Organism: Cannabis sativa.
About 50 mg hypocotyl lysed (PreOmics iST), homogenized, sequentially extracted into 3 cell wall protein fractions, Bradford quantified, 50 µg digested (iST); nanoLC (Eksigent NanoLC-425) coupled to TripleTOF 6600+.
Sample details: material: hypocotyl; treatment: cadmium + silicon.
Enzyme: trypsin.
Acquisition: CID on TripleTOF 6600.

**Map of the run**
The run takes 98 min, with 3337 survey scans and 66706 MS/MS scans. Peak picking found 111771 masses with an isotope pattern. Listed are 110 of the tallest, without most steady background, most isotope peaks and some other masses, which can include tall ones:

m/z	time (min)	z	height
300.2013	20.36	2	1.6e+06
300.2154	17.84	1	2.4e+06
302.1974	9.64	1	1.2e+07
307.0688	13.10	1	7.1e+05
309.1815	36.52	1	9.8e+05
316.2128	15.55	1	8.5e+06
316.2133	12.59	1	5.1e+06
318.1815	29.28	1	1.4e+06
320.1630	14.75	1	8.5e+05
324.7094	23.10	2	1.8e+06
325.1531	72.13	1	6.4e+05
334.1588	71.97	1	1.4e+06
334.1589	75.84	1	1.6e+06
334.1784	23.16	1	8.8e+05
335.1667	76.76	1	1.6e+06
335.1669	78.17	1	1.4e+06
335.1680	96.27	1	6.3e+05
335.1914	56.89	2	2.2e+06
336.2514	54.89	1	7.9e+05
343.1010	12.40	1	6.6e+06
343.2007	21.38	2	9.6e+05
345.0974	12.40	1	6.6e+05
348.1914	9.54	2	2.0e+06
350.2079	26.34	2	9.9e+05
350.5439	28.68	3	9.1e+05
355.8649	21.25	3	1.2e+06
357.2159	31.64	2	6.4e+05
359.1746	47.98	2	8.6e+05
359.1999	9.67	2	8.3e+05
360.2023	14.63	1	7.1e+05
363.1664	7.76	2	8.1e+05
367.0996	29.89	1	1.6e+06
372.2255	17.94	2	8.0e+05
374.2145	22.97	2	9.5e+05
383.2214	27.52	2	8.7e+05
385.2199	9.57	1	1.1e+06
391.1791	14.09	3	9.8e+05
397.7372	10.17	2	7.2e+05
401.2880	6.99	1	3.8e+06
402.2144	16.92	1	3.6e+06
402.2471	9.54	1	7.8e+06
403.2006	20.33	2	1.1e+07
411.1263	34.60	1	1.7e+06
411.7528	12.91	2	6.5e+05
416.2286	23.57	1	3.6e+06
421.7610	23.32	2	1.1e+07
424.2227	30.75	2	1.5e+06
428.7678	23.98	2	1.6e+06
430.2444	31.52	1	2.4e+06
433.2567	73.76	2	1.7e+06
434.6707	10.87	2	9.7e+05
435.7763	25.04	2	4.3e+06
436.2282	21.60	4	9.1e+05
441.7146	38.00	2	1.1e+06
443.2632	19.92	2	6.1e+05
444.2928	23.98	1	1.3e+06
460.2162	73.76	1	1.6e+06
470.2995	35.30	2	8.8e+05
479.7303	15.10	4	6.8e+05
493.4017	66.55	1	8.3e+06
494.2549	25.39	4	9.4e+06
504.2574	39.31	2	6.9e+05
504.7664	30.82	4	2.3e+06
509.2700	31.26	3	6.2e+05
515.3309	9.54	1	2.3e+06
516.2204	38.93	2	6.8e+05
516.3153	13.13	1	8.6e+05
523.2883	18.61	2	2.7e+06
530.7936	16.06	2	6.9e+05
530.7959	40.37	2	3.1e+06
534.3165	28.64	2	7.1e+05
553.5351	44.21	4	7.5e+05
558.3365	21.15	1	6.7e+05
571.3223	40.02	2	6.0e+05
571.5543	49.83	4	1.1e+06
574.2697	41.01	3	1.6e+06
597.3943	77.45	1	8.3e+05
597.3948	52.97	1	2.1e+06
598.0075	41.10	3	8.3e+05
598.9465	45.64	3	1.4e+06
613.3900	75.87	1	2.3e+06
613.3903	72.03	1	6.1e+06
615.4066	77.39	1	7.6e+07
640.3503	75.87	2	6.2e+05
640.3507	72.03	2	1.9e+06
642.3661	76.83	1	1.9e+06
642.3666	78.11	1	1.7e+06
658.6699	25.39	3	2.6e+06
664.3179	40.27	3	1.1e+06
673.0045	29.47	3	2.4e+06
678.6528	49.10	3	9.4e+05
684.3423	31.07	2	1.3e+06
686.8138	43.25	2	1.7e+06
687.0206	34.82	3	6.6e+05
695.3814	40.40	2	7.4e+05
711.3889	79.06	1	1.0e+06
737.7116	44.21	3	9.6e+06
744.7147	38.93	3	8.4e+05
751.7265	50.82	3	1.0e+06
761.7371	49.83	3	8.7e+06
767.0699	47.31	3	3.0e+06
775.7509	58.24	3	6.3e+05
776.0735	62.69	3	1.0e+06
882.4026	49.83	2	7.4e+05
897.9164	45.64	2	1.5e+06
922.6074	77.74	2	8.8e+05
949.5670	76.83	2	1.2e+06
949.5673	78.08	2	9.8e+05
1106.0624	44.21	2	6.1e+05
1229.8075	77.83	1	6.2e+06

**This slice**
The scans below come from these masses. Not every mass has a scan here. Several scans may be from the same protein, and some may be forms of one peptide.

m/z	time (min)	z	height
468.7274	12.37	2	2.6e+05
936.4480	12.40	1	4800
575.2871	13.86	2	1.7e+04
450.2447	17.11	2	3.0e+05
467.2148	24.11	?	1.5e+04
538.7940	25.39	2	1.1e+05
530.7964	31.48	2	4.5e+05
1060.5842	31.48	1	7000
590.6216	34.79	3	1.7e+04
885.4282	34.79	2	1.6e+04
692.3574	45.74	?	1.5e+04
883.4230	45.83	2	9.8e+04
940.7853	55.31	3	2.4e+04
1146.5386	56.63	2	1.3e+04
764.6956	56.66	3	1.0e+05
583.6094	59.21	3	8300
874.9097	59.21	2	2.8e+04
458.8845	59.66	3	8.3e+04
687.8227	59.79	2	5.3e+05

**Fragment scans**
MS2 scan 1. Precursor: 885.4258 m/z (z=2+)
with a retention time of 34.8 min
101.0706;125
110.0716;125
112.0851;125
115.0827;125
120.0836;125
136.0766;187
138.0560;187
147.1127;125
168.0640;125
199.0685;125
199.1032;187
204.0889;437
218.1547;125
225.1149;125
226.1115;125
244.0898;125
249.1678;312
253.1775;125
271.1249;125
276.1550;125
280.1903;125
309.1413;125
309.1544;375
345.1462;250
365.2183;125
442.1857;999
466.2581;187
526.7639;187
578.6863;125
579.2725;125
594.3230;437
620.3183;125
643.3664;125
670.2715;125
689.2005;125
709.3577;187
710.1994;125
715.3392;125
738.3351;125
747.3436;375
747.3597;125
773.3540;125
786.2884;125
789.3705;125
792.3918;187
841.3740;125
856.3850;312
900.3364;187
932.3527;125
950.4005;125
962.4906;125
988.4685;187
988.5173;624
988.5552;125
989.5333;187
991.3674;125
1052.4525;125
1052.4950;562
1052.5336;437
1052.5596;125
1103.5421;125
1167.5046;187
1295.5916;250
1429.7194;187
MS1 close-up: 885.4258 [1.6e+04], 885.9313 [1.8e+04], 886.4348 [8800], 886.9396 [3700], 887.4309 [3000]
Ion assignments:
m/z 147.1127: y1
m/z 365.2183: y3
m/z 466.2581: y4
m/z 594.3230: y5
m/z 709.3577: y6
m/z 856.3850: y7
m/z 1052.4950: y9
m/z 526.7639: y9 2+
m/z 1295.5916: y11
m/z 747.3436: y13 2+
m/z 792.3918: y7-CH4SO
m/z 1103.5421: y10-CH4SO
m/z 738.3351: y13-H2O 2+
m/z 101.0706: Imm-Q
m/z 120.0836: Imm-F
m/z 136.0766: Imm-Y
Match: LYPTQDPVM(+15.99)DQTFAK
Assignment confidence: 99%

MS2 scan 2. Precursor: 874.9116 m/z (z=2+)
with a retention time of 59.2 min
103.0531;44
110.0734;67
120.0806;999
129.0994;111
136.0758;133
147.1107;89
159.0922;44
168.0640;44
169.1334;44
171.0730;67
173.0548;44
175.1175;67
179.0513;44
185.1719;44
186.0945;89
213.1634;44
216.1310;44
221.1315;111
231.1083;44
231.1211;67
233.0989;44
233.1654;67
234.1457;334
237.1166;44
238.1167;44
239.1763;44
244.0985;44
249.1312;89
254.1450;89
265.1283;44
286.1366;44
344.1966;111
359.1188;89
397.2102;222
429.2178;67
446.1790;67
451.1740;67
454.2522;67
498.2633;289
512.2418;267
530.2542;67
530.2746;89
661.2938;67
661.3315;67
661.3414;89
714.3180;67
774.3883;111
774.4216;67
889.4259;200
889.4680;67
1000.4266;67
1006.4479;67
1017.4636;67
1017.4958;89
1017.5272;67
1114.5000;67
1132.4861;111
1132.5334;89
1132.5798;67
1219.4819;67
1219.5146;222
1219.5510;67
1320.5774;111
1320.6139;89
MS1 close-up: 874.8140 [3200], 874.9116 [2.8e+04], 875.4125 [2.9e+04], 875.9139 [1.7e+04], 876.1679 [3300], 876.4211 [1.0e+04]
Ion assignments:
m/z 147.1107: y1
m/z 234.1457: y2
m/z 397.2102: y3
m/z 498.2633: y4
m/z 661.3315: y5
m/z 774.3883: y6
m/z 889.4259: y7
m/z 1017.4958: y8
m/z 1132.5334: y9
m/z 1219.5510: y10
m/z 1320.5774: y11
m/z 429.2178: b4
m/z 530.2542: b5
m/z 216.1310: y2-H2O
m/z 1114.5000: y9-H2O
m/z 512.2418: b5-H2O
m/z 714.3180: b7-H2O
m/z 254.1450: a3
m/z 359.1188: DQD internal
m/z 120.0806: Imm-F
m/z 136.0758: Imm-Y
Match: (-17.03)-QGLFTSDQDLYTYSK
Assignment confidence: 99%

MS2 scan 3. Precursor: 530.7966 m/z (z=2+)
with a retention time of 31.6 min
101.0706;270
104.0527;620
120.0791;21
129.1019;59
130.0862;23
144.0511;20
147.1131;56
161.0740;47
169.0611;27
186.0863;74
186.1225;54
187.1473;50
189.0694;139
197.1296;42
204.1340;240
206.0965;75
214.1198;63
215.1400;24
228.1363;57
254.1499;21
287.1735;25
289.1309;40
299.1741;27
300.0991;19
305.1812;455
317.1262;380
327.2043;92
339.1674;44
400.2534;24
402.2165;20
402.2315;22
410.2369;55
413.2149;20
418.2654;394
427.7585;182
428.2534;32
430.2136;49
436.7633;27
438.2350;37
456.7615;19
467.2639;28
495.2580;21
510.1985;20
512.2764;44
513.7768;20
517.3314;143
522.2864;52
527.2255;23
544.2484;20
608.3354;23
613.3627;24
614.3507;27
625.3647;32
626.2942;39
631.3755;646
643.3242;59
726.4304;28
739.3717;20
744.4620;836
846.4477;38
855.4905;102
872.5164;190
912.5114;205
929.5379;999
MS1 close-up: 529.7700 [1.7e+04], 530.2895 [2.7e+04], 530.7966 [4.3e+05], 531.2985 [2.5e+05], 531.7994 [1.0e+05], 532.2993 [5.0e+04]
Ion assignments:
m/z 147.1131: y1
m/z 204.1340: y2
m/z 305.1812: y3
m/z 418.2654: y4
m/z 517.3314: y5
m/z 631.3755: y6
m/z 744.4620: y7
m/z 872.5164: y8
m/z 436.7633: y8 2+
m/z 929.5379: y9
m/z 189.0694: b2
m/z 317.1262: b3
m/z 430.2136: b4
m/z 544.2484: b5
m/z 643.3242: b6
m/z 129.1019: y1-H2O
m/z 130.0862: y1-NH3
m/z 186.1225: y2-H2O
m/z 287.1735: y3-H2O
m/z 400.2534: y4-H2O
m/z 613.3627: y6-H2O
m/z 614.3507: y6-NH3
m/z 855.4905: y8-NH3
m/z 427.7585: y8-H2O 2+
m/z 428.2534: y8-NH3 2+
m/z 912.5114: y9-NH3
m/z 456.7615: y9-NH3 2+
m/z 300.0991: b3-NH3
m/z 527.2255: b5-NH3
m/z 626.2942: b6-NH3
m/z 739.3717: b7-NH3
m/z 161.0740: a2
m/z 289.1309: a3
m/z 402.2165: a4
m/z 522.2864: precursor-NH3 2+
m/z 186.0863: GQ internal
m/z 197.1296: LT-H2O internal
m/z 214.1198: NV internal
m/z 215.1400: LT internal
m/z 228.1363: LN internal
m/z 327.2043: LNV internal
m/z 413.2149: GQLN internal
m/z 101.0706: Imm-Q
m/z 104.0527: Imm-M
Match: MGQLNVLTGK
Assignment confidence: 99%

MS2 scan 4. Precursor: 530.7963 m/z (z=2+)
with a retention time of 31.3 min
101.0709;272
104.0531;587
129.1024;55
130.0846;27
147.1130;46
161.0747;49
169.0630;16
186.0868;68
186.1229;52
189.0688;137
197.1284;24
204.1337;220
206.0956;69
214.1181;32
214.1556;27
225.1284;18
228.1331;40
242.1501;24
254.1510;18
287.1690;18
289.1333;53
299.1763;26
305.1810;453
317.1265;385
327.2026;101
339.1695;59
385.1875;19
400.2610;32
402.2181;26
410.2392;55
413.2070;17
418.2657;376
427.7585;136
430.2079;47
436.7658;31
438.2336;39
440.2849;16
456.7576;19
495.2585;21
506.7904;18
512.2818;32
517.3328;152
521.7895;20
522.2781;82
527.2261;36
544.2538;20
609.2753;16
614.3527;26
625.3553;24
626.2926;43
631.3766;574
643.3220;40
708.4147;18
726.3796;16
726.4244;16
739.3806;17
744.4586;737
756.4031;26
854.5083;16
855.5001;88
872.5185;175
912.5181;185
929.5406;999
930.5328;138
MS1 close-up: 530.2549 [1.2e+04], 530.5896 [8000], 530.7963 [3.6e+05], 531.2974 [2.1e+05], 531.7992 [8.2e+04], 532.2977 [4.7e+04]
The same precursor as scan 3 and at about the same time. Shared peaks include that scan's y3, y4, y5, y6, y7, y8, y8 2+ and y9.
Ion assignments:
m/z 147.1130: y1
m/z 204.1337: y2
m/z 305.1810: y3
m/z 418.2657: y4
m/z 517.3328: y5
m/z 631.3766: y6
m/z 744.4586: y7
m/z 872.5185: y8
m/z 436.7658: y8 2+
m/z 929.5406: y9
m/z 189.0688: b2
m/z 317.1265: b3
m/z 430.2079: b4
m/z 544.2538: b5
m/z 643.3220: b6
m/z 756.4031: b7
m/z 129.1024: y1-H2O
m/z 130.0846: y1-NH3
m/z 186.1229: y2-H2O
m/z 287.1690: y3-H2O
m/z 614.3527: y6-NH3
m/z 854.5083: y8-H2O
m/z 427.7585: y8-H2O 2+
m/z 912.5181: y9-NH3
m/z 456.7576: y9-NH3 2+
m/z 527.2261: b5-NH3
m/z 626.2926: b6-NH3
m/z 739.3806: b7-NH3
m/z 161.0747: a2
m/z 289.1333: a3
m/z 402.2181: a4
m/z 521.7895: precursor-H2O 2+
m/z 522.2781: precursor-NH3 2+
m/z 186.0868: GQ internal
m/z 214.1181: NV internal
m/z 214.1556: QL-CO internal
m/z 228.1331: LN internal
m/z 242.1501: QL internal
m/z 327.2026: LNV internal
m/z 440.2849: LNVL internal
m/z 101.0709: Imm-Q
m/z 104.0531: Imm-M
Match: MGQLNVLTGK
Assignment confidence: 99%

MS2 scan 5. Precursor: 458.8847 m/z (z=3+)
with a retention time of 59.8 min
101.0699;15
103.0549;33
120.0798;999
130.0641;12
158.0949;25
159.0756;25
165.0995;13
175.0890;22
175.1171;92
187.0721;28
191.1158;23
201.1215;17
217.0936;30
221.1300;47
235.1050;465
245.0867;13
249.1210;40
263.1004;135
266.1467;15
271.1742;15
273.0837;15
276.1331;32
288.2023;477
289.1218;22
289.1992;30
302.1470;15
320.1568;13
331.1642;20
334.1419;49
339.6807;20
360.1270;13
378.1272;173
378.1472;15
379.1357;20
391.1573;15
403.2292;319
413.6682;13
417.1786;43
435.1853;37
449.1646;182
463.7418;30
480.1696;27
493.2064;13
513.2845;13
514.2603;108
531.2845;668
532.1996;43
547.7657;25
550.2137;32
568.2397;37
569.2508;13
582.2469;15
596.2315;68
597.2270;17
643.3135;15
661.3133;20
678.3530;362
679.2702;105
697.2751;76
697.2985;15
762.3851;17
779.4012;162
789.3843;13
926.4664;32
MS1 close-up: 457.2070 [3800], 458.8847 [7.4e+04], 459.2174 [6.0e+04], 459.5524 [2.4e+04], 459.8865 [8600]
Ion assignments:
m/z 175.1171: y1
m/z 288.2023: y2
m/z 403.2292: y3
m/z 531.2845: y4
m/z 266.1467: y4 2+
m/z 678.3530: y5
m/z 339.6807: y5 2+
m/z 779.4012: y6
m/z 926.4664: y7
m/z 463.7418: y7 2+
m/z 263.1004: b2
m/z 378.1272: b3
m/z 449.1646: b4
m/z 596.2315: b5
m/z 697.2751: b6
m/z 271.1742: y2-NH3
m/z 514.2603: y4-NH3
m/z 331.1642: y5-NH3 2+
m/z 547.7657: y9-H2O 2+
m/z 679.2702: b6-H2O
m/z 235.1050: a2
m/z 568.2397: a5
m/z 159.0756: DA-CO internal
m/z 187.0721: DA internal
m/z 249.1210: FT internal
m/z 276.1331: FQ internal
m/z 302.1470: AFT-H2O internal
m/z 320.1568: AFT internal
m/z 391.1573: FQD internal
m/z 435.1853: DAFT internal
m/z 101.0699: Imm-Q
m/z 120.0798: Imm-F
Match: DFDAFTFQDLR
Assignment confidence: 99%

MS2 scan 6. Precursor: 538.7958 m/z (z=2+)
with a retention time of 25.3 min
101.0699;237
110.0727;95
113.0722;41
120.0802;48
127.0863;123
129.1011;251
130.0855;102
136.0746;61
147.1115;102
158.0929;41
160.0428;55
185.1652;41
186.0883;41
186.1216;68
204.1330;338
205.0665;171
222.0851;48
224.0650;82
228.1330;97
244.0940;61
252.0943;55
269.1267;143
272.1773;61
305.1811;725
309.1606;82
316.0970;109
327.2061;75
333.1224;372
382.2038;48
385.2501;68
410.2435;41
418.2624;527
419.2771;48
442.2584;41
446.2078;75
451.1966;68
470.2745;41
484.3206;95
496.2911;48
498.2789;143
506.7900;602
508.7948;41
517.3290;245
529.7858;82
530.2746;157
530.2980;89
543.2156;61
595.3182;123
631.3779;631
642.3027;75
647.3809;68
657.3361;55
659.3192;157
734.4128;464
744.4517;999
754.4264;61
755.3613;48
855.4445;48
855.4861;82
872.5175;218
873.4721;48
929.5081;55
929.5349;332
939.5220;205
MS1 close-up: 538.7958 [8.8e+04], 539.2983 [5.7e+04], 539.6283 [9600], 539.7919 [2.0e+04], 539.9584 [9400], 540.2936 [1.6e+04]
Compared with scan 3, the neutral mass is about 16.00 Da heavier. Shared peaks include scan 3's y2, y3, y4, y5, y6, y7, y8 and y9. Shifted by that mass: scan 3's b2 to 205.0665, b3 to 333.1224, b4 to 446.2078, b6 to 659.3192.
Ion assignments:
m/z 147.1115: y1
m/z 204.1330: y2
m/z 305.1811: y3
m/z 418.2624: y4
m/z 517.3290: y5
m/z 631.3779: y6
m/z 744.4517: y7
m/z 872.5175: y8
m/z 929.5349: y9
m/z 205.0665: b2
m/z 333.1224: b3
m/z 446.2078: b4
m/z 659.3192: b6
m/z 129.1011: y1-H2O
m/z 130.0855: y1-NH3
m/z 186.1216: y2-H2O
m/z 855.4861: y8-NH3
m/z 316.0970: b3-NH3
m/z 543.2156: b5-NH3
m/z 595.3182: b6-CH4SO
m/z 642.3027: b6-NH3
m/z 755.3613: b7-NH3
m/z 855.4445: b8-H2O
m/z 506.7900: precursor-CH4SO 2+
m/z 529.7858: precursor-H2O 2+
m/z 530.2746: precursor-NH3 2+
m/z 158.0929: GQ-CO internal
m/z 186.0883: GQ internal
m/z 228.1330: LN internal
m/z 101.0699: Imm-Q
Match: M(+15.99)GQLNVLTGK
Assignment confidence: 99%

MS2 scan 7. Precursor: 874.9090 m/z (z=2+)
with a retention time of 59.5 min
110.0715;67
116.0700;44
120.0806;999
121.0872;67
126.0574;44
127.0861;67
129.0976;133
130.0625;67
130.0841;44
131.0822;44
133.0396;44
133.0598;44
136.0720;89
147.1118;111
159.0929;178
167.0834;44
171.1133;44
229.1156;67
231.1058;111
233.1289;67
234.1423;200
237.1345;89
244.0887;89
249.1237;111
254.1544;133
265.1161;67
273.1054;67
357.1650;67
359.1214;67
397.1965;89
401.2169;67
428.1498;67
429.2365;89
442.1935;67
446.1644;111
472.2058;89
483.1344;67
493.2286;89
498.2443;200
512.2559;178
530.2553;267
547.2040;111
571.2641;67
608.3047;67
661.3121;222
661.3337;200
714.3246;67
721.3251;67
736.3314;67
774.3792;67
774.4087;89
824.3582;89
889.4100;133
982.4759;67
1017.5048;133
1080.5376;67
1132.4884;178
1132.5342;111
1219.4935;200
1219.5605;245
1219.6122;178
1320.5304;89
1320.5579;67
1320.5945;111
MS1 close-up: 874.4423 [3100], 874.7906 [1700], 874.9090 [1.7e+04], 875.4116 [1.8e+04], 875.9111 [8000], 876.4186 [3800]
Same precursor as scan 2 and at about the same time. The peaks in common include that scan's b5, y1, y2, y8, y9, y10 and y11.
Ion assignments:
m/z 147.1118: y1
m/z 234.1423: y2
m/z 661.3121: y5
m/z 774.4087: y6
m/z 1017.5048: y8
m/z 1132.5342: y9
m/z 1219.5605: y10
m/z 1320.5945: y11
m/z 530.2553: b5
m/z 130.0841: y1-NH3
m/z 265.1161: b3-NH3
m/z 512.2559: b5-H2O
m/z 254.1544: a3
m/z 359.1214: DQD internal
m/z 472.2058: DQDL internal
m/z 493.2286: DLYT internal
m/z 120.0806: Imm-F
Match: (-17.03)-QGLFTSDQDLYTYSK
Assignment confidence: 99%

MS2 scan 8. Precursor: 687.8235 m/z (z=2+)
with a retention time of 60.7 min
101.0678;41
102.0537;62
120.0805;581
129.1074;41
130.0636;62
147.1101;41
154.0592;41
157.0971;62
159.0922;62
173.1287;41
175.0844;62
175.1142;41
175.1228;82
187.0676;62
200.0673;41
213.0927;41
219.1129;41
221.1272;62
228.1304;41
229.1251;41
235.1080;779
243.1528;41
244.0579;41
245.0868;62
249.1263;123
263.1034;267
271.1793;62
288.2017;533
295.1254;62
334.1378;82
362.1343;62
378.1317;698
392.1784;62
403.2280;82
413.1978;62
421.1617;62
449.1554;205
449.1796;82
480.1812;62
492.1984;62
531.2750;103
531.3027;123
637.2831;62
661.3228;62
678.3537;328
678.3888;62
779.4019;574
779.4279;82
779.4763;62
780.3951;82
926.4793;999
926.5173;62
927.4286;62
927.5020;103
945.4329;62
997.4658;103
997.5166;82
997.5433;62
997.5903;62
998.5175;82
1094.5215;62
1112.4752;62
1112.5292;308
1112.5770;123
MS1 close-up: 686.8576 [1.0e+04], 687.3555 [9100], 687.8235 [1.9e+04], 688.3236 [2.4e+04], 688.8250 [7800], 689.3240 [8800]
The same neutral mass as scan 5, at another charge. The peaks in common include that scan's b2, b3, y2, y3, y5, y6 and y7.
Ion assignments:
m/z 288.2017: y2
m/z 403.2280: y3
m/z 678.3537: y5
m/z 779.4019: y6
m/z 926.4793: y7
m/z 997.5166: y8
m/z 1112.5292: y9
m/z 263.1034: b2
m/z 378.1317: b3
m/z 271.1793: y2-NH3
m/z 661.3228: y5-NH3
m/z 1094.5215: y9-H2O
m/z 235.1080: a2
m/z 219.1129: AF internal
m/z 334.1378: FDA internal
m/z 120.0805: Imm-F
m/z 998.5175: y8 13C
Match: DFDAFTFQDLR
Assignment confidence: 99%

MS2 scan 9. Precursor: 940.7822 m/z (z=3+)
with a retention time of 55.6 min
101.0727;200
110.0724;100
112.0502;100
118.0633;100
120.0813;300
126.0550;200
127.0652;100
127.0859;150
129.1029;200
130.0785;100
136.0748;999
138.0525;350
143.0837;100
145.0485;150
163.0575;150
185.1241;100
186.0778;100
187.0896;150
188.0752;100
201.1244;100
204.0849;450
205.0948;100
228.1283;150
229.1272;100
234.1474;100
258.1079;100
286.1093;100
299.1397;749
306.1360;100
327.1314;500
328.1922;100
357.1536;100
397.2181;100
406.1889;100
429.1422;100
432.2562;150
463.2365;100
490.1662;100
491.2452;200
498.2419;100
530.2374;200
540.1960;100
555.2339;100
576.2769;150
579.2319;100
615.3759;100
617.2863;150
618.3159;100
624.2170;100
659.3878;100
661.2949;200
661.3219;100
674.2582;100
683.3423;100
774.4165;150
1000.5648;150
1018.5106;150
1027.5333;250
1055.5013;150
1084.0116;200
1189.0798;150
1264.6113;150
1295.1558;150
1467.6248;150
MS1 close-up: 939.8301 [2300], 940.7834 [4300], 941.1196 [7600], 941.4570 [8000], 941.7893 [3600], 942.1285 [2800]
Relative to scan 7, this peptide measures about 1071.52 Da heavier. Shared peaks include scan 7's y2, y5 and y6.
Ion assignments:
m/z 234.1474: y2
m/z 661.3219: y5
m/z 774.4165: y6
m/z 1084.0116: y18 2+
m/z 327.1314: b2
m/z 1055.5013: b8
m/z 129.1029: y1-H2O
m/z 1189.0798: y20-H2O 2+
m/z 299.1397: a2
m/z 101.0727: Imm-Q
m/z 120.0813: Imm-F
m/z 136.0748: Imm-Y
Match: YYVDLMNRQGLFTSDQDLYTYSK
Assignment confidence: 90%

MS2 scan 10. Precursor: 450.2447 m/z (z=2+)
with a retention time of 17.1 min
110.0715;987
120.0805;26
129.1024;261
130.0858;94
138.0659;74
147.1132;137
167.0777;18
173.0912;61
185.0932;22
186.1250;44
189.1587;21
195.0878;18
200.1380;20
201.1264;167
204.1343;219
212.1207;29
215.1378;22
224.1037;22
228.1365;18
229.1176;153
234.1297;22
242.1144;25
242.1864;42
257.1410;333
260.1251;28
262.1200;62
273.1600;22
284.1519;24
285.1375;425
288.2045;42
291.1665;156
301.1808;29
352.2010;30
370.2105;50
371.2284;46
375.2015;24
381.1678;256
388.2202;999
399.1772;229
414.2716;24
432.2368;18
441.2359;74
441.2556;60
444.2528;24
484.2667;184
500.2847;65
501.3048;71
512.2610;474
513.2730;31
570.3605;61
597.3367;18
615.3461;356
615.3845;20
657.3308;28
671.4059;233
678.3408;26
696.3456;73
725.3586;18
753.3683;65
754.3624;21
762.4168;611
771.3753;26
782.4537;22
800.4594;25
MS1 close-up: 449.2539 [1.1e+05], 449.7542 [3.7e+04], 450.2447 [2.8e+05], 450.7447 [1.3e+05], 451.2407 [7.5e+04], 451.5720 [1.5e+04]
Ion assignments:
m/z 147.1132: y1
m/z 204.1343: y2
m/z 291.1665: y3
m/z 388.2202: y4
m/z 228.1365: b2
m/z 375.2015: b3
m/z 512.2610: b4
m/z 696.3456: b6
m/z 753.3683: b7
m/z 129.1024: y1-H2O
m/z 130.0858: y1-NH3
m/z 186.1250: y2-H2O
m/z 273.1600: y3-H2O
m/z 370.2105: y4-H2O
m/z 678.3408: b6-H2O
m/z 200.1380: a2
m/z 484.2667: a4
m/z 441.2359: precursor-H2O 2+
m/z 185.0932: PS internal
m/z 224.1037: PSG-H2O internal
m/z 242.1144: PSG internal
m/z 262.1200: NF internal
m/z 399.1772: NFH internal
m/z 110.0715: Imm-H
m/z 120.0805: Imm-F
Match: INFHPSGK
Assignment confidence: 99%

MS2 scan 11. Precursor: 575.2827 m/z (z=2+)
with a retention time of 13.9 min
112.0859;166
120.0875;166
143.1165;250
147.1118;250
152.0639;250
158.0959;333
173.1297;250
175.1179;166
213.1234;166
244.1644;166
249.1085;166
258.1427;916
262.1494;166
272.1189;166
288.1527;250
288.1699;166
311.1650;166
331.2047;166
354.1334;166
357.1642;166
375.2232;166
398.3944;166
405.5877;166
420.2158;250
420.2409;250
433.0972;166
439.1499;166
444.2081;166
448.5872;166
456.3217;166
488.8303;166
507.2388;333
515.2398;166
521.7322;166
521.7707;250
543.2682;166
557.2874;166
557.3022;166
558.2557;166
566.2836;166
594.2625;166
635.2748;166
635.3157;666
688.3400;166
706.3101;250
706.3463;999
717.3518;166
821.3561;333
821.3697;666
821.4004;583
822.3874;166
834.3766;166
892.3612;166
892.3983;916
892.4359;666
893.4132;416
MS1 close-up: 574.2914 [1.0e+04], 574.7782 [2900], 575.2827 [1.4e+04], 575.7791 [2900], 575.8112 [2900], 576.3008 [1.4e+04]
Ion assignments:
m/z 175.1179: y1
m/z 262.1494: y2
m/z 420.2158: y4
m/z 635.3157: y6
m/z 706.3463: y7
m/z 821.3697: y8
m/z 892.3983: y9
m/z 258.1427: b3
m/z 444.2081: b5
m/z 515.2398: b6
m/z 688.3400: y7-H2O
m/z 311.1650: b4-H2O
m/z 566.2836: precursor-H2O 2+
m/z 112.0859: Imm-R-NH3
Match: SGLADAQSSASR
Assignment confidence: 99%

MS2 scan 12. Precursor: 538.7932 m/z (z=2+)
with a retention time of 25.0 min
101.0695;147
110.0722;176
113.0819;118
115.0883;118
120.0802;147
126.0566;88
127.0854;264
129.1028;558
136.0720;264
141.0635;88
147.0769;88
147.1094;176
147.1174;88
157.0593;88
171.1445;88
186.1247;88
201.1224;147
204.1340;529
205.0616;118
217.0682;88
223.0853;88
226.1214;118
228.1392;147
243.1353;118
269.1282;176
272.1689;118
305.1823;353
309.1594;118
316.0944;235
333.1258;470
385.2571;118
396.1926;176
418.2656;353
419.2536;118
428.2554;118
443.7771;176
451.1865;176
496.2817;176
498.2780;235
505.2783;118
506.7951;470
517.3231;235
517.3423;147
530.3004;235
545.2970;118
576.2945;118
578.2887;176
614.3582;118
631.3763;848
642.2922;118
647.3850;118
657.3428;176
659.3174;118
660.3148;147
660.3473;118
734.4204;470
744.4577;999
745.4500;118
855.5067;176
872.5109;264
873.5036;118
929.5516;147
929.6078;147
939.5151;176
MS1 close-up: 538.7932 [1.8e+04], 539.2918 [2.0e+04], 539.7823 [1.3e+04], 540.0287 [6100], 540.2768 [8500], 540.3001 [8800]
Same precursor as scan 6 and at about the same time. Shared peaks include scan 6's y2, y3, y4, y5, y6, y7, y8 and y9.
Ion assignments:
m/z 204.1340: y2
m/z 305.1823: y3
m/z 418.2656: y4
m/z 517.3423: y5
m/z 631.3763: y6
m/z 744.4577: y7
m/z 872.5109: y8
m/z 929.5516: y9
m/z 205.0616: b2
m/z 333.1258: b3
m/z 659.3174: b6
m/z 129.1028: y1-H2O
m/z 186.1247: y2-H2O
m/z 614.3582: y6-NH3
m/z 855.5067: y8-NH3
m/z 428.2554: y8-NH3 2+
m/z 316.0944: b3-NH3
m/z 642.2922: b6-NH3
m/z 506.7951: precursor-CH4SO 2+
m/z 101.0695: Imm-Q
Match: M(+15.99)GQLNVLTGK
Assignment confidence: 99%

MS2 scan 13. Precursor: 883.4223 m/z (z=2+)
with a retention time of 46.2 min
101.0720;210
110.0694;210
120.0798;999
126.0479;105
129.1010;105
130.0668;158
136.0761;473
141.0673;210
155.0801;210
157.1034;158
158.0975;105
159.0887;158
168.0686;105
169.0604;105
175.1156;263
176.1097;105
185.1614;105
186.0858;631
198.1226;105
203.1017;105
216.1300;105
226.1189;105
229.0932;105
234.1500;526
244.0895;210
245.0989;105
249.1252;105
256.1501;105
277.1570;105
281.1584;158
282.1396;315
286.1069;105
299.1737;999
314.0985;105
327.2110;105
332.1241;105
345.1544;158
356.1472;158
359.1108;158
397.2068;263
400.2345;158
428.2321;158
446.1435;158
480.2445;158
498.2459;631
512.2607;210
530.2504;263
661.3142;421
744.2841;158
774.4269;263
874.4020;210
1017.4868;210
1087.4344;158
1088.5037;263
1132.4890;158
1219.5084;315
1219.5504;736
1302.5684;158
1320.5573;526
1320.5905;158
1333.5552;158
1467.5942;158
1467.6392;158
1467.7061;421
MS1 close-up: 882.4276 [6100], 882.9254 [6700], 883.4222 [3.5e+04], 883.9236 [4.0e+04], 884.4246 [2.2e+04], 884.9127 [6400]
Against scan 2, the neutral mass is about 17.02 Da heavier. Recurring here: that scan's y3, y8, y10 and y11.
Ion assignments:
m/z 397.2068: y3
m/z 498.2459: y4
m/z 661.3142: y5
m/z 1017.4868: y8
m/z 1219.5504: y10
m/z 1320.5905: y11
m/z 1467.6392: y12
m/z 186.0858: b2
m/z 299.1737: b3
m/z 129.1010: y1-H2O
m/z 216.1300: y2-H2O
m/z 480.2445: y4-H2O
m/z 1302.5684: y11-H2O
m/z 169.0604: b2-NH3
m/z 281.1584: b3-H2O
m/z 282.1396: b3-NH3
m/z 428.2321: b4-H2O
m/z 530.2504: b5-NH3
m/z 1088.5037: b10-NH3
m/z 101.0720: a1
m/z 874.4020: precursor-H2O 2+
m/z 244.0895: DQ internal
m/z 120.0798: Imm-F
m/z 136.0761: Imm-Y
Match: QGLFTSDQDLYTYSK
Assignment confidence: 99%

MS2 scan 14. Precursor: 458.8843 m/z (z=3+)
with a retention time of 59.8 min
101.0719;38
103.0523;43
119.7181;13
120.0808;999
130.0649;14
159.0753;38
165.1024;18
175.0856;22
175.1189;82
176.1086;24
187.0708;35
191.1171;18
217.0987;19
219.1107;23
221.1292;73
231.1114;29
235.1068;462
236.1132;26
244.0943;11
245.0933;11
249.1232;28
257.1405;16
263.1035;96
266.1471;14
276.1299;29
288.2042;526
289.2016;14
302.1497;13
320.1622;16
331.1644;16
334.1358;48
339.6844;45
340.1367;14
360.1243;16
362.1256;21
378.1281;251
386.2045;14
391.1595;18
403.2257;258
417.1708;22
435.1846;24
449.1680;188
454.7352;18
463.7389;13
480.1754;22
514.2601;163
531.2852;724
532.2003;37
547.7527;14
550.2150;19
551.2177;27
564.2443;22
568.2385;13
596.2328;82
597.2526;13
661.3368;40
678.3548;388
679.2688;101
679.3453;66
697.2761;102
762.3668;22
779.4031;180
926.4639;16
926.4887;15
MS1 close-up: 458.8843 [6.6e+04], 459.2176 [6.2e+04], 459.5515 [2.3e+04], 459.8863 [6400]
Same precursor as scan 5 and at about the same time. Shared peaks include scan 5's y3, y4, y4 2+, y5, y5 2+, y6, y7 and y7 2+.
Ion assignments:
m/z 175.1189: y1
m/z 288.2042: y2
m/z 403.2257: y3
m/z 531.2852: y4
m/z 266.1471: y4 2+
m/z 678.3548: y5
m/z 339.6844: y5 2+
m/z 779.4031: y6
m/z 926.4639: y7
m/z 463.7389: y7 2+
m/z 263.1035: b2
m/z 378.1281: b3
m/z 449.1680: b4
m/z 596.2328: b5
m/z 697.2761: b6
m/z 386.2045: y3-NH3
m/z 514.2601: y4-NH3
m/z 257.1405: y4-H2O 2+
m/z 661.3368: y5-NH3
m/z 331.1644: y5-NH3 2+
m/z 762.3668: y6-NH3
m/z 454.7352: y7-H2O 2+
m/z 245.0933: b2-H2O
m/z 360.1243: b3-H2O
m/z 679.2688: b6-H2O
m/z 235.1068: a2
m/z 568.2385: a5
m/z 159.0753: DA-CO internal
m/z 187.0708: DA internal
m/z 191.1171: AF-CO internal
m/z 219.1107: AF internal
m/z 221.1292: FT-CO internal
m/z 231.1114: FT-H2O internal
m/z 244.0943: QD internal
m/z 249.1232: FT internal
m/z 302.1497: AFT-H2O internal
m/z 320.1622: AFT internal
m/z 334.1358: FDA internal
m/z 391.1595: FQD internal
m/z 435.1846: DAFT internal
m/z 101.0719: Imm-Q
m/z 120.0808: Imm-F
Match: DFDAFTFQDLR
Assignment confidence: 99%

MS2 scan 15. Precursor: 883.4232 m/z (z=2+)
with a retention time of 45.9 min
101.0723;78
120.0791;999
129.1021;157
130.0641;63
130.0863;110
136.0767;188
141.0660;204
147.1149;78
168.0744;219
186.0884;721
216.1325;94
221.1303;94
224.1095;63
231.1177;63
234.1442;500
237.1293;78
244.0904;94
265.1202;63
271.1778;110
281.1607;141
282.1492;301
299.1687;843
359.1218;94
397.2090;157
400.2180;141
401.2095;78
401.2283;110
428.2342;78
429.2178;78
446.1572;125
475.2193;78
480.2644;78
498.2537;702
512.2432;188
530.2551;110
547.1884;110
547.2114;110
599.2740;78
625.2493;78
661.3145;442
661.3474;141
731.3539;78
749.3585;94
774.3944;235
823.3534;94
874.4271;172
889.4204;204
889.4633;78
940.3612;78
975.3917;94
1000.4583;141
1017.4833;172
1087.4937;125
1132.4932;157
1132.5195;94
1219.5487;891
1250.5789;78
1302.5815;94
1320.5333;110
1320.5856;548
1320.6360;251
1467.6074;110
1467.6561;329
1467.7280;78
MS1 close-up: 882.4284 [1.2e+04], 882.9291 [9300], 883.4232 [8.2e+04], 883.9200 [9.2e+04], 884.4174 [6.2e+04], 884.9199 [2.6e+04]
The same precursor as scan 13 and at about the same time. Recurring here: that scan's b3, y3, y4, y5, y8, y10, y11 and y12.
Ion assignments:
m/z 147.1149: y1
m/z 234.1442: y2
m/z 397.2090: y3
m/z 498.2537: y4
m/z 661.3145: y5
m/z 774.3944: y6
m/z 889.4204: y7
m/z 1017.4833: y8
m/z 1132.5195: y9
m/z 1219.5487: y10
m/z 1320.5856: y11
m/z 1467.6561: y12
m/z 186.0884: b2
m/z 299.1687: b3
m/z 749.3585: b7
m/z 129.1021: y1-H2O
m/z 130.0863: y1-NH3
m/z 216.1325: y2-H2O
m/z 1000.4583: y8-NH3
m/z 1302.5815: y11-H2O
m/z 168.0744: b2-H2O
m/z 281.1607: b3-H2O
m/z 282.1492: b3-NH3
m/z 428.2342: b4-H2O
m/z 429.2178: b4-NH3
m/z 530.2551: b5-NH3
m/z 975.3917: b9-NH3
m/z 1087.4937: b10-H2O
m/z 1250.5789: b11-H2O
m/z 101.0723: a1
m/z 271.1778: a3
m/z 874.4271: precursor-H2O 2+
m/z 244.0904: DQ internal
m/z 120.0791: Imm-F
m/z 136.0767: Imm-Y
Match: QGLFTSDQDLYTYSK
Assignment confidence: 99%

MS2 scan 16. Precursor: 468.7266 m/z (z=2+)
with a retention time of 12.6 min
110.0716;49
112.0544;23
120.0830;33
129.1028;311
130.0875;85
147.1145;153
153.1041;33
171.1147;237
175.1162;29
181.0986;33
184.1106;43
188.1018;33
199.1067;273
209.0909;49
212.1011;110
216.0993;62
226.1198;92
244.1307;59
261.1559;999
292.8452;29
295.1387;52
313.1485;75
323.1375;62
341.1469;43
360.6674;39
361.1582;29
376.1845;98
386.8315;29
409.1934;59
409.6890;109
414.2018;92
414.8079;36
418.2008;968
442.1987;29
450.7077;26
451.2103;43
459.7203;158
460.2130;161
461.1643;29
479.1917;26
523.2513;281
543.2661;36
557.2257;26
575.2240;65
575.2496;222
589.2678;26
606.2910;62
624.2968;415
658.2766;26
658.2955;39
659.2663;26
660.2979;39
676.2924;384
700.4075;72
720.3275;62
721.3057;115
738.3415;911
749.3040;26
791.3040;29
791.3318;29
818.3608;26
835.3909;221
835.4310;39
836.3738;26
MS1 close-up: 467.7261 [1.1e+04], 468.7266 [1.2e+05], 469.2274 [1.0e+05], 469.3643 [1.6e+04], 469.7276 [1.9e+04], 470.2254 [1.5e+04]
Ion assignments:
m/z 147.1145: y1
m/z 261.1559: y2
m/z 376.1845: y3
m/z 523.2513: y4
m/z 624.2968: y5
m/z 738.3415: y6
m/z 835.3909: y7
m/z 418.2008: y7 2+
m/z 199.1067: b2
m/z 313.1485: b3
m/z 414.2018: b4
m/z 676.2924: b6
m/z 129.1028: y1-H2O
m/z 130.0875: y1-NH3
m/z 244.1307: y2-NH3
m/z 606.2910: y5-H2O
m/z 720.3275: y6-H2O
m/z 721.3057: y6-NH3
m/z 360.6674: y6-H2O 2+
m/z 361.1582: y6-NH3 2+
m/z 818.3608: y7-NH3
m/z 409.1934: y7-H2O 2+
m/z 409.6890: y7-NH3 2+
m/z 181.0986: b2-H2O
m/z 295.1387: b3-H2O
m/z 543.2661: b5-H2O
m/z 658.2766: b6-H2O
m/z 659.2663: b6-NH3
m/z 171.1147: a2
m/z 459.7203: precursor-H2O 2+
m/z 460.2130: precursor-NH3 2+
m/z 188.1018: NT-CO internal
m/z 212.1011: PN internal
m/z 216.0993: NT internal
m/z 575.2496: PNTFD internal
m/z 120.0830: Imm-F
Match: TPNTFDNK
Assignment confidence: 99%

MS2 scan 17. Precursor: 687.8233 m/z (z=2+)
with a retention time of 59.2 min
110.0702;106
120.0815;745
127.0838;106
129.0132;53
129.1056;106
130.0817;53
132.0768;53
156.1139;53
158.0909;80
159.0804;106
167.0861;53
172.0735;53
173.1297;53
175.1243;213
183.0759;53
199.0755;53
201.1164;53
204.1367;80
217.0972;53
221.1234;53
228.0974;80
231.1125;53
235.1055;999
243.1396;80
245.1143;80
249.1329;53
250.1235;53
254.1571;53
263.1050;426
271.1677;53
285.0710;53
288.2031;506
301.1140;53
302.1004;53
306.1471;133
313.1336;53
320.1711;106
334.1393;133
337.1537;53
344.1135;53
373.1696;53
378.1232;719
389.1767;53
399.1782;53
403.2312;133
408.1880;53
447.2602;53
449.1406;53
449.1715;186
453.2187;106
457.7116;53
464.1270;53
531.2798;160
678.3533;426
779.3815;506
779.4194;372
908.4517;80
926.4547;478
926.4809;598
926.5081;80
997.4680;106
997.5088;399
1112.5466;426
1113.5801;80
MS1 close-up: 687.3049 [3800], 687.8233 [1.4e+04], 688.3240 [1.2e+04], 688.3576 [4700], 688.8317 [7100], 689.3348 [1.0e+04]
The same neutral mass as scan 5, in a different charge state. The peaks in common include scan 5's b3, b4, y2, y3, y4, y5, y6 and y7.
Ion assignments:
m/z 288.2031: y2
m/z 403.2312: y3
m/z 531.2798: y4
m/z 678.3533: y5
m/z 779.4194: y6
m/z 926.4809: y7
m/z 997.5088: y8
m/z 1112.5466: y9
m/z 263.1050: b2
m/z 378.1232: b3
m/z 449.1715: b4
m/z 158.0909: y1-NH3
m/z 908.4517: y7-H2O
m/z 235.1055: a2
m/z 334.1393: FDA internal
m/z 120.0815: Imm-F
Match: DFDAFTFQDLR
Assignment confidence: 99%

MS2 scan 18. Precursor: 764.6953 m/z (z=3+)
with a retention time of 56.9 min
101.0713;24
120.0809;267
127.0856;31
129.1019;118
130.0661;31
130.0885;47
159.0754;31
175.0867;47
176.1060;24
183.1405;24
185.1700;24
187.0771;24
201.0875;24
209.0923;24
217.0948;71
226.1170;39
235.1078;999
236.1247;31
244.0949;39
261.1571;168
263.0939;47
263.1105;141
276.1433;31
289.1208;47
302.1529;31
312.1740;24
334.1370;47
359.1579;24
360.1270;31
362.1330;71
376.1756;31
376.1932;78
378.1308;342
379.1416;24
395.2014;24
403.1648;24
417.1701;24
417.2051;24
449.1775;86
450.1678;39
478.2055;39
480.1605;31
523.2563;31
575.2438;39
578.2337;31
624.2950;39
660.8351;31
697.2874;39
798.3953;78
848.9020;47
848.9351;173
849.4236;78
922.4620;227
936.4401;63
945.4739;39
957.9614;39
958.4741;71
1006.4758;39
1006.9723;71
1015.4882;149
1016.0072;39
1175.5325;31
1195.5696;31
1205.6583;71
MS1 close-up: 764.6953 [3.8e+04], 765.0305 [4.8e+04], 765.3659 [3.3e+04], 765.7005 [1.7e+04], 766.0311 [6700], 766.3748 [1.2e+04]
Against scan 5, this peptide measures about 917.43 Da heavier. Recurring here: scan 5's b3 and b6. Shifted by that mass, divided by the ion's charge: that scan's y5 2+ to 798.3953 (y13 2+ here), y7 2+ to 922.4620 (y15 2+ here).
Ion assignments:
m/z 261.1571: y2
m/z 376.1756: y3
m/z 523.2563: y4
m/z 624.2950: y5
m/z 936.4401: y8
m/z 660.8351: y11 2+
m/z 798.3953: y13 2+
m/z 848.9020: y14 2+
m/z 922.4620: y15 2+
m/z 957.9614: y16 2+
m/z 1015.4882: y17 2+
m/z 378.1308: b3
m/z 697.2874: b6
m/z 129.1019: y1-H2O
m/z 130.0885: y1-NH3
m/z 359.1579: y3-NH3
m/z 1006.4758: y17-H2O 2+
m/z 1006.9723: y17-NH3 2+
m/z 578.2337: b5-H2O
m/z 235.1078: a2
m/z 244.0949: QD internal
m/z 575.2438: PNTFD internal
m/z 101.0713: Imm-Q
m/z 120.0809: Imm-F
Match: DFDAFTFQDLRTPNTFDNK
Assignment confidence: 99%

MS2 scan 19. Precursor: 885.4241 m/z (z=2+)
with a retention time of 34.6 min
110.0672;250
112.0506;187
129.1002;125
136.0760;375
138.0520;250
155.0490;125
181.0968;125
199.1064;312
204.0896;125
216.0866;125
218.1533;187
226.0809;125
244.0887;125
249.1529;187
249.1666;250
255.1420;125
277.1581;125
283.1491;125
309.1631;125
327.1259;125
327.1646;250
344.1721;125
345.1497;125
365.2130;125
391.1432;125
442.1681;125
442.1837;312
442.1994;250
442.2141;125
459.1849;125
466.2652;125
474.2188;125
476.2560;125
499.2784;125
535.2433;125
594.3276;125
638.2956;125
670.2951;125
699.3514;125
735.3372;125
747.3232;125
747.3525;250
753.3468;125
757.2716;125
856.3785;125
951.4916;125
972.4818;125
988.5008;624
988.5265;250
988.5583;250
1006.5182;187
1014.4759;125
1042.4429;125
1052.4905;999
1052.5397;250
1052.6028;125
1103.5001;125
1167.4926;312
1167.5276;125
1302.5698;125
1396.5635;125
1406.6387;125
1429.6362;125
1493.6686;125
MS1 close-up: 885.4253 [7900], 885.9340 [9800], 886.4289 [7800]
Same precursor as scan 1 and at about the same time. Recurring here: scan 1's y3, y4, y5, y7, y9 and y13 2+.
Ion assignments:
m/z 218.1533: y2
m/z 365.2130: y3
m/z 466.2652: y4
m/z 594.3276: y5
m/z 856.3785: y7
m/z 1052.4905: y9
m/z 1167.5276: y10
m/z 1493.6686: y13
m/z 747.3525: y13 2+
m/z 277.1581: b2
m/z 129.1002: y1-H2O
m/z 988.5008: y9-CH4SO
m/z 327.1646: PTQ internal
m/z 136.0760: Imm-Y
Match: LYPTQDPVM(+15.99)DQTFAK
Assignment confidence: 99%

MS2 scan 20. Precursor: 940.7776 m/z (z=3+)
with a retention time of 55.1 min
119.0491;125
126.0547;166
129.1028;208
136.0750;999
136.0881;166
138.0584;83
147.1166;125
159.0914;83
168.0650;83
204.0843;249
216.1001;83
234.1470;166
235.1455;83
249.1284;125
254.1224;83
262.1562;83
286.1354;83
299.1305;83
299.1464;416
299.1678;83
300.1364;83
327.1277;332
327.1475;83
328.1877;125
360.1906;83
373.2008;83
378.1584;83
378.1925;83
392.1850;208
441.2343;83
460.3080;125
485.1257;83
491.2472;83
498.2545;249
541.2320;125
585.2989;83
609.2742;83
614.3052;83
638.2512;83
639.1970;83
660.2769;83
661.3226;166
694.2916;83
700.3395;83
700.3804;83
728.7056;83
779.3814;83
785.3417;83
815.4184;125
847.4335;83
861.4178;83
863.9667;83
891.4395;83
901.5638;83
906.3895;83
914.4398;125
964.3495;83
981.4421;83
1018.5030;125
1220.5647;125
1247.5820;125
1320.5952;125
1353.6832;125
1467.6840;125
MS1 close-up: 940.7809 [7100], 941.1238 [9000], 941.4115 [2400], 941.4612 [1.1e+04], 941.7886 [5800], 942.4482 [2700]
The same precursor as scan 9. Shared peaks include that scan's b2, y2 and y5.
Ion assignments:
m/z 234.1470: y2
m/z 498.2545: y4
m/z 661.3226: y5
m/z 1320.5952: y11
m/z 1467.6840: y12
m/z 1018.5030: y17 2+
m/z 1247.5820: y21 2+
m/z 327.1277: b2
m/z 541.2320: b4
m/z 785.3417: b6
m/z 1353.6832: b11
m/z 129.1028: y1-H2O
m/z 328.1877: VDL internal
m/z 392.1850: DLY internal
m/z 136.0750: Imm-Y
Match: YYVDLMNRQGLFTSDQDLYTYSK
Assignment confidence: 90%

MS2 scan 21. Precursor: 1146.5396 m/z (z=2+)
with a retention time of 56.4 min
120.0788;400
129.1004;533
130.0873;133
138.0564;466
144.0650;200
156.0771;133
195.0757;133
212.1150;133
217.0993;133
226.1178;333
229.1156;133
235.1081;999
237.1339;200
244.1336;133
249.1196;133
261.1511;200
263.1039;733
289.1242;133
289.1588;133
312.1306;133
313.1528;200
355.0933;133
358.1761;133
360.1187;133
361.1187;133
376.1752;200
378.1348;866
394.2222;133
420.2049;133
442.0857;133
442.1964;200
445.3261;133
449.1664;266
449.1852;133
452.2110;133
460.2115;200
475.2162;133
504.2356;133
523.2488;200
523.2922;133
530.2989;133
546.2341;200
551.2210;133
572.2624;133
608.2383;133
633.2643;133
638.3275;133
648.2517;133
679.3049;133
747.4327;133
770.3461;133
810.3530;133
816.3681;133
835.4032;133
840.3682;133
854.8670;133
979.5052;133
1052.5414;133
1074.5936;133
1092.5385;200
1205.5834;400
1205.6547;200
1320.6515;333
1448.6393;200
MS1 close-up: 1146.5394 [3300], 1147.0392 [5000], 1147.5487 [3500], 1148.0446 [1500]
Same neutral mass as scan 18, at another charge. Recurring here: scan 18's b3, y2, y3 and y4.
Ion assignments:
m/z 261.1511: y2
m/z 376.1752: y3
m/z 523.2488: y4
m/z 835.4032: y7
m/z 1092.5385: y9
m/z 1320.6515: y11
m/z 263.1039: b2
m/z 378.1348: b3
m/z 449.1664: b4
m/z 129.1004: y1-H2O
m/z 130.0873: y1-NH3
m/z 244.1336: y2-NH3
m/z 358.1761: y3-H2O
m/z 360.1187: b3-H2O
m/z 235.1081: a2
m/z 313.1528: TPN internal
m/z 120.0788: Imm-F
Match: DFDAFTFQDLRTPNTFDNK
Assignment confidence: 99%

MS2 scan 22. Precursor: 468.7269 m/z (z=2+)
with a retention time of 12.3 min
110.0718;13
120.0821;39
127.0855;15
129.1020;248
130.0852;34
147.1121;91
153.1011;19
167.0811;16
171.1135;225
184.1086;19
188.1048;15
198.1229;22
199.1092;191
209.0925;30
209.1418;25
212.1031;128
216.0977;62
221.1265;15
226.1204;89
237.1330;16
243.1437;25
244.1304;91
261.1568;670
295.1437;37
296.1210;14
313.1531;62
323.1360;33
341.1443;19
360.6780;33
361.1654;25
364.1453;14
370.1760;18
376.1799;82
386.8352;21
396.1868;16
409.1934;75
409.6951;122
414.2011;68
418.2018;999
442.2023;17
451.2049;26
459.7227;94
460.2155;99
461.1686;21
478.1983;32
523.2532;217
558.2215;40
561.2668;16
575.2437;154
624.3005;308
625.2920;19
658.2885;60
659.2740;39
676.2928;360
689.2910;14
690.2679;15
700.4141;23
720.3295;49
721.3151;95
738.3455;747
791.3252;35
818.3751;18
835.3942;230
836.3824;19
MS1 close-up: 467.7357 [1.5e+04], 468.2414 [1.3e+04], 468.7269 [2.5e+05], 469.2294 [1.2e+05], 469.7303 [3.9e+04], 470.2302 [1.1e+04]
Same precursor as scan 16 and at about the same time. Recurring here: that scan's y1, y2, y3, y4, y5, y6, y7 and y7 2+.
Ion assignments:
m/z 147.1121: y1
m/z 261.1568: y2
m/z 376.1799: y3
m/z 523.2532: y4
m/z 624.3005: y5
m/z 738.3455: y6
m/z 835.3942: y7
m/z 418.2018: y7 2+
m/z 199.1092: b2
m/z 313.1531: b3
m/z 414.2011: b4
m/z 561.2668: b5
m/z 676.2928: b6
m/z 129.1020: y1-H2O
m/z 130.0852: y1-NH3
m/z 243.1437: y2-H2O
m/z 244.1304: y2-NH3
m/z 720.3295: y6-H2O
m/z 721.3151: y6-NH3
m/z 361.1654: y6-NH3 2+
m/z 818.3751: y7-NH3
m/z 409.1934: y7-H2O 2+
m/z 409.6951: y7-NH3 2+
m/z 295.1437: b3-H2O
m/z 296.1210: b3-NH3
m/z 396.1868: b4-H2O
m/z 658.2885: b6-H2O
m/z 659.2740: b6-NH3
m/z 171.1135: a2
m/z 459.7227: precursor-H2O 2+
m/z 460.2155: precursor-NH3 2+
m/z 184.1086: PN-CO internal
m/z 188.1048: NT-CO internal
m/z 212.1031: PN internal
m/z 216.0977: NT internal
m/z 478.1983: NTFD internal
m/z 575.2437: PNTFD internal
m/z 689.2910: PNTFDN internal
m/z 120.0821: Imm-F
Match: TPNTFDNK
Assignment confidence: 99%

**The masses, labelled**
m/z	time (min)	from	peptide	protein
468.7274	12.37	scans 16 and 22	TPNTFDNK	Peroxidase (A0A803QU24)
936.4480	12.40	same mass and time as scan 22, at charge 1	TPNTFDNK	Peroxidase (A0A803QU24)
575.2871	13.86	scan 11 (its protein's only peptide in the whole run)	SGLADAQSSASR	STI1 domain-containing protein (A0A7J6IA84) (rests on one peptide)
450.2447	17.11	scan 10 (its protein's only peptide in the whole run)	INFHPSGK	Pre-mRNA processing factor 4 (PRP4)-like domain-containing protein (A0A7J6GQL7) (rests on one peptide)
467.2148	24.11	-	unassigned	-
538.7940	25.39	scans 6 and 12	M(+15.99)GQLNVLTGK	Peroxidase (A0A803QU24)
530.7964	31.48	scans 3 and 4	MGQLNVLTGK	Peroxidase (A0A803QU24)
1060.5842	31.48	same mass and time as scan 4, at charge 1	MGQLNVLTGK	Peroxidase (A0A803QU24)
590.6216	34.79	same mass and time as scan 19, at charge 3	LYPTQDPVM(+15.99)DQTFAK	Peroxidase (A0A803QU24)
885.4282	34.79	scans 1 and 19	LYPTQDPVM(+15.99)DQTFAK	Peroxidase (A0A803QU24)
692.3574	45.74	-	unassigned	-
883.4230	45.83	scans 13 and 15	QGLFTSDQDLYTYSK	Peroxidase (A0A803QU24)
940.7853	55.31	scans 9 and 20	YYVDLMNRQGLFTSDQDLYTYSK	Peroxidase (A0A803QU24)
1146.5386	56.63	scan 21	DFDAFTFQDLRTPNTFDNK	Peroxidase (A0A803QU24)
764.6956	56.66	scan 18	DFDAFTFQDLRTPNTFDNK	Peroxidase (A0A803QU24)
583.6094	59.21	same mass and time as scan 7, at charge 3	(-17.03)-QGLFTSDQDLYTYSK	Peroxidase (A0A803QU24)
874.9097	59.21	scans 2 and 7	(-17.03)-QGLFTSDQDLYTYSK	Peroxidase (A0A803QU24)
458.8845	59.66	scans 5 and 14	DFDAFTFQDLR	Peroxidase (A0A803QU24)
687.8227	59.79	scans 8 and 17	DFDAFTFQDLR	Peroxidase (A0A803QU24)

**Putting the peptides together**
- Scans 1, 2, 3, 4, 5, 6, 7, 8, 9, 12, 13, 14, 15, 16, 17, 18, 19, 20, 21 and 22: 7 peptides of Peroxidase (LOC115708240, A0A803QU24). These scans cover residues 238-252, 262-303 and 329-338 of its 370 residues.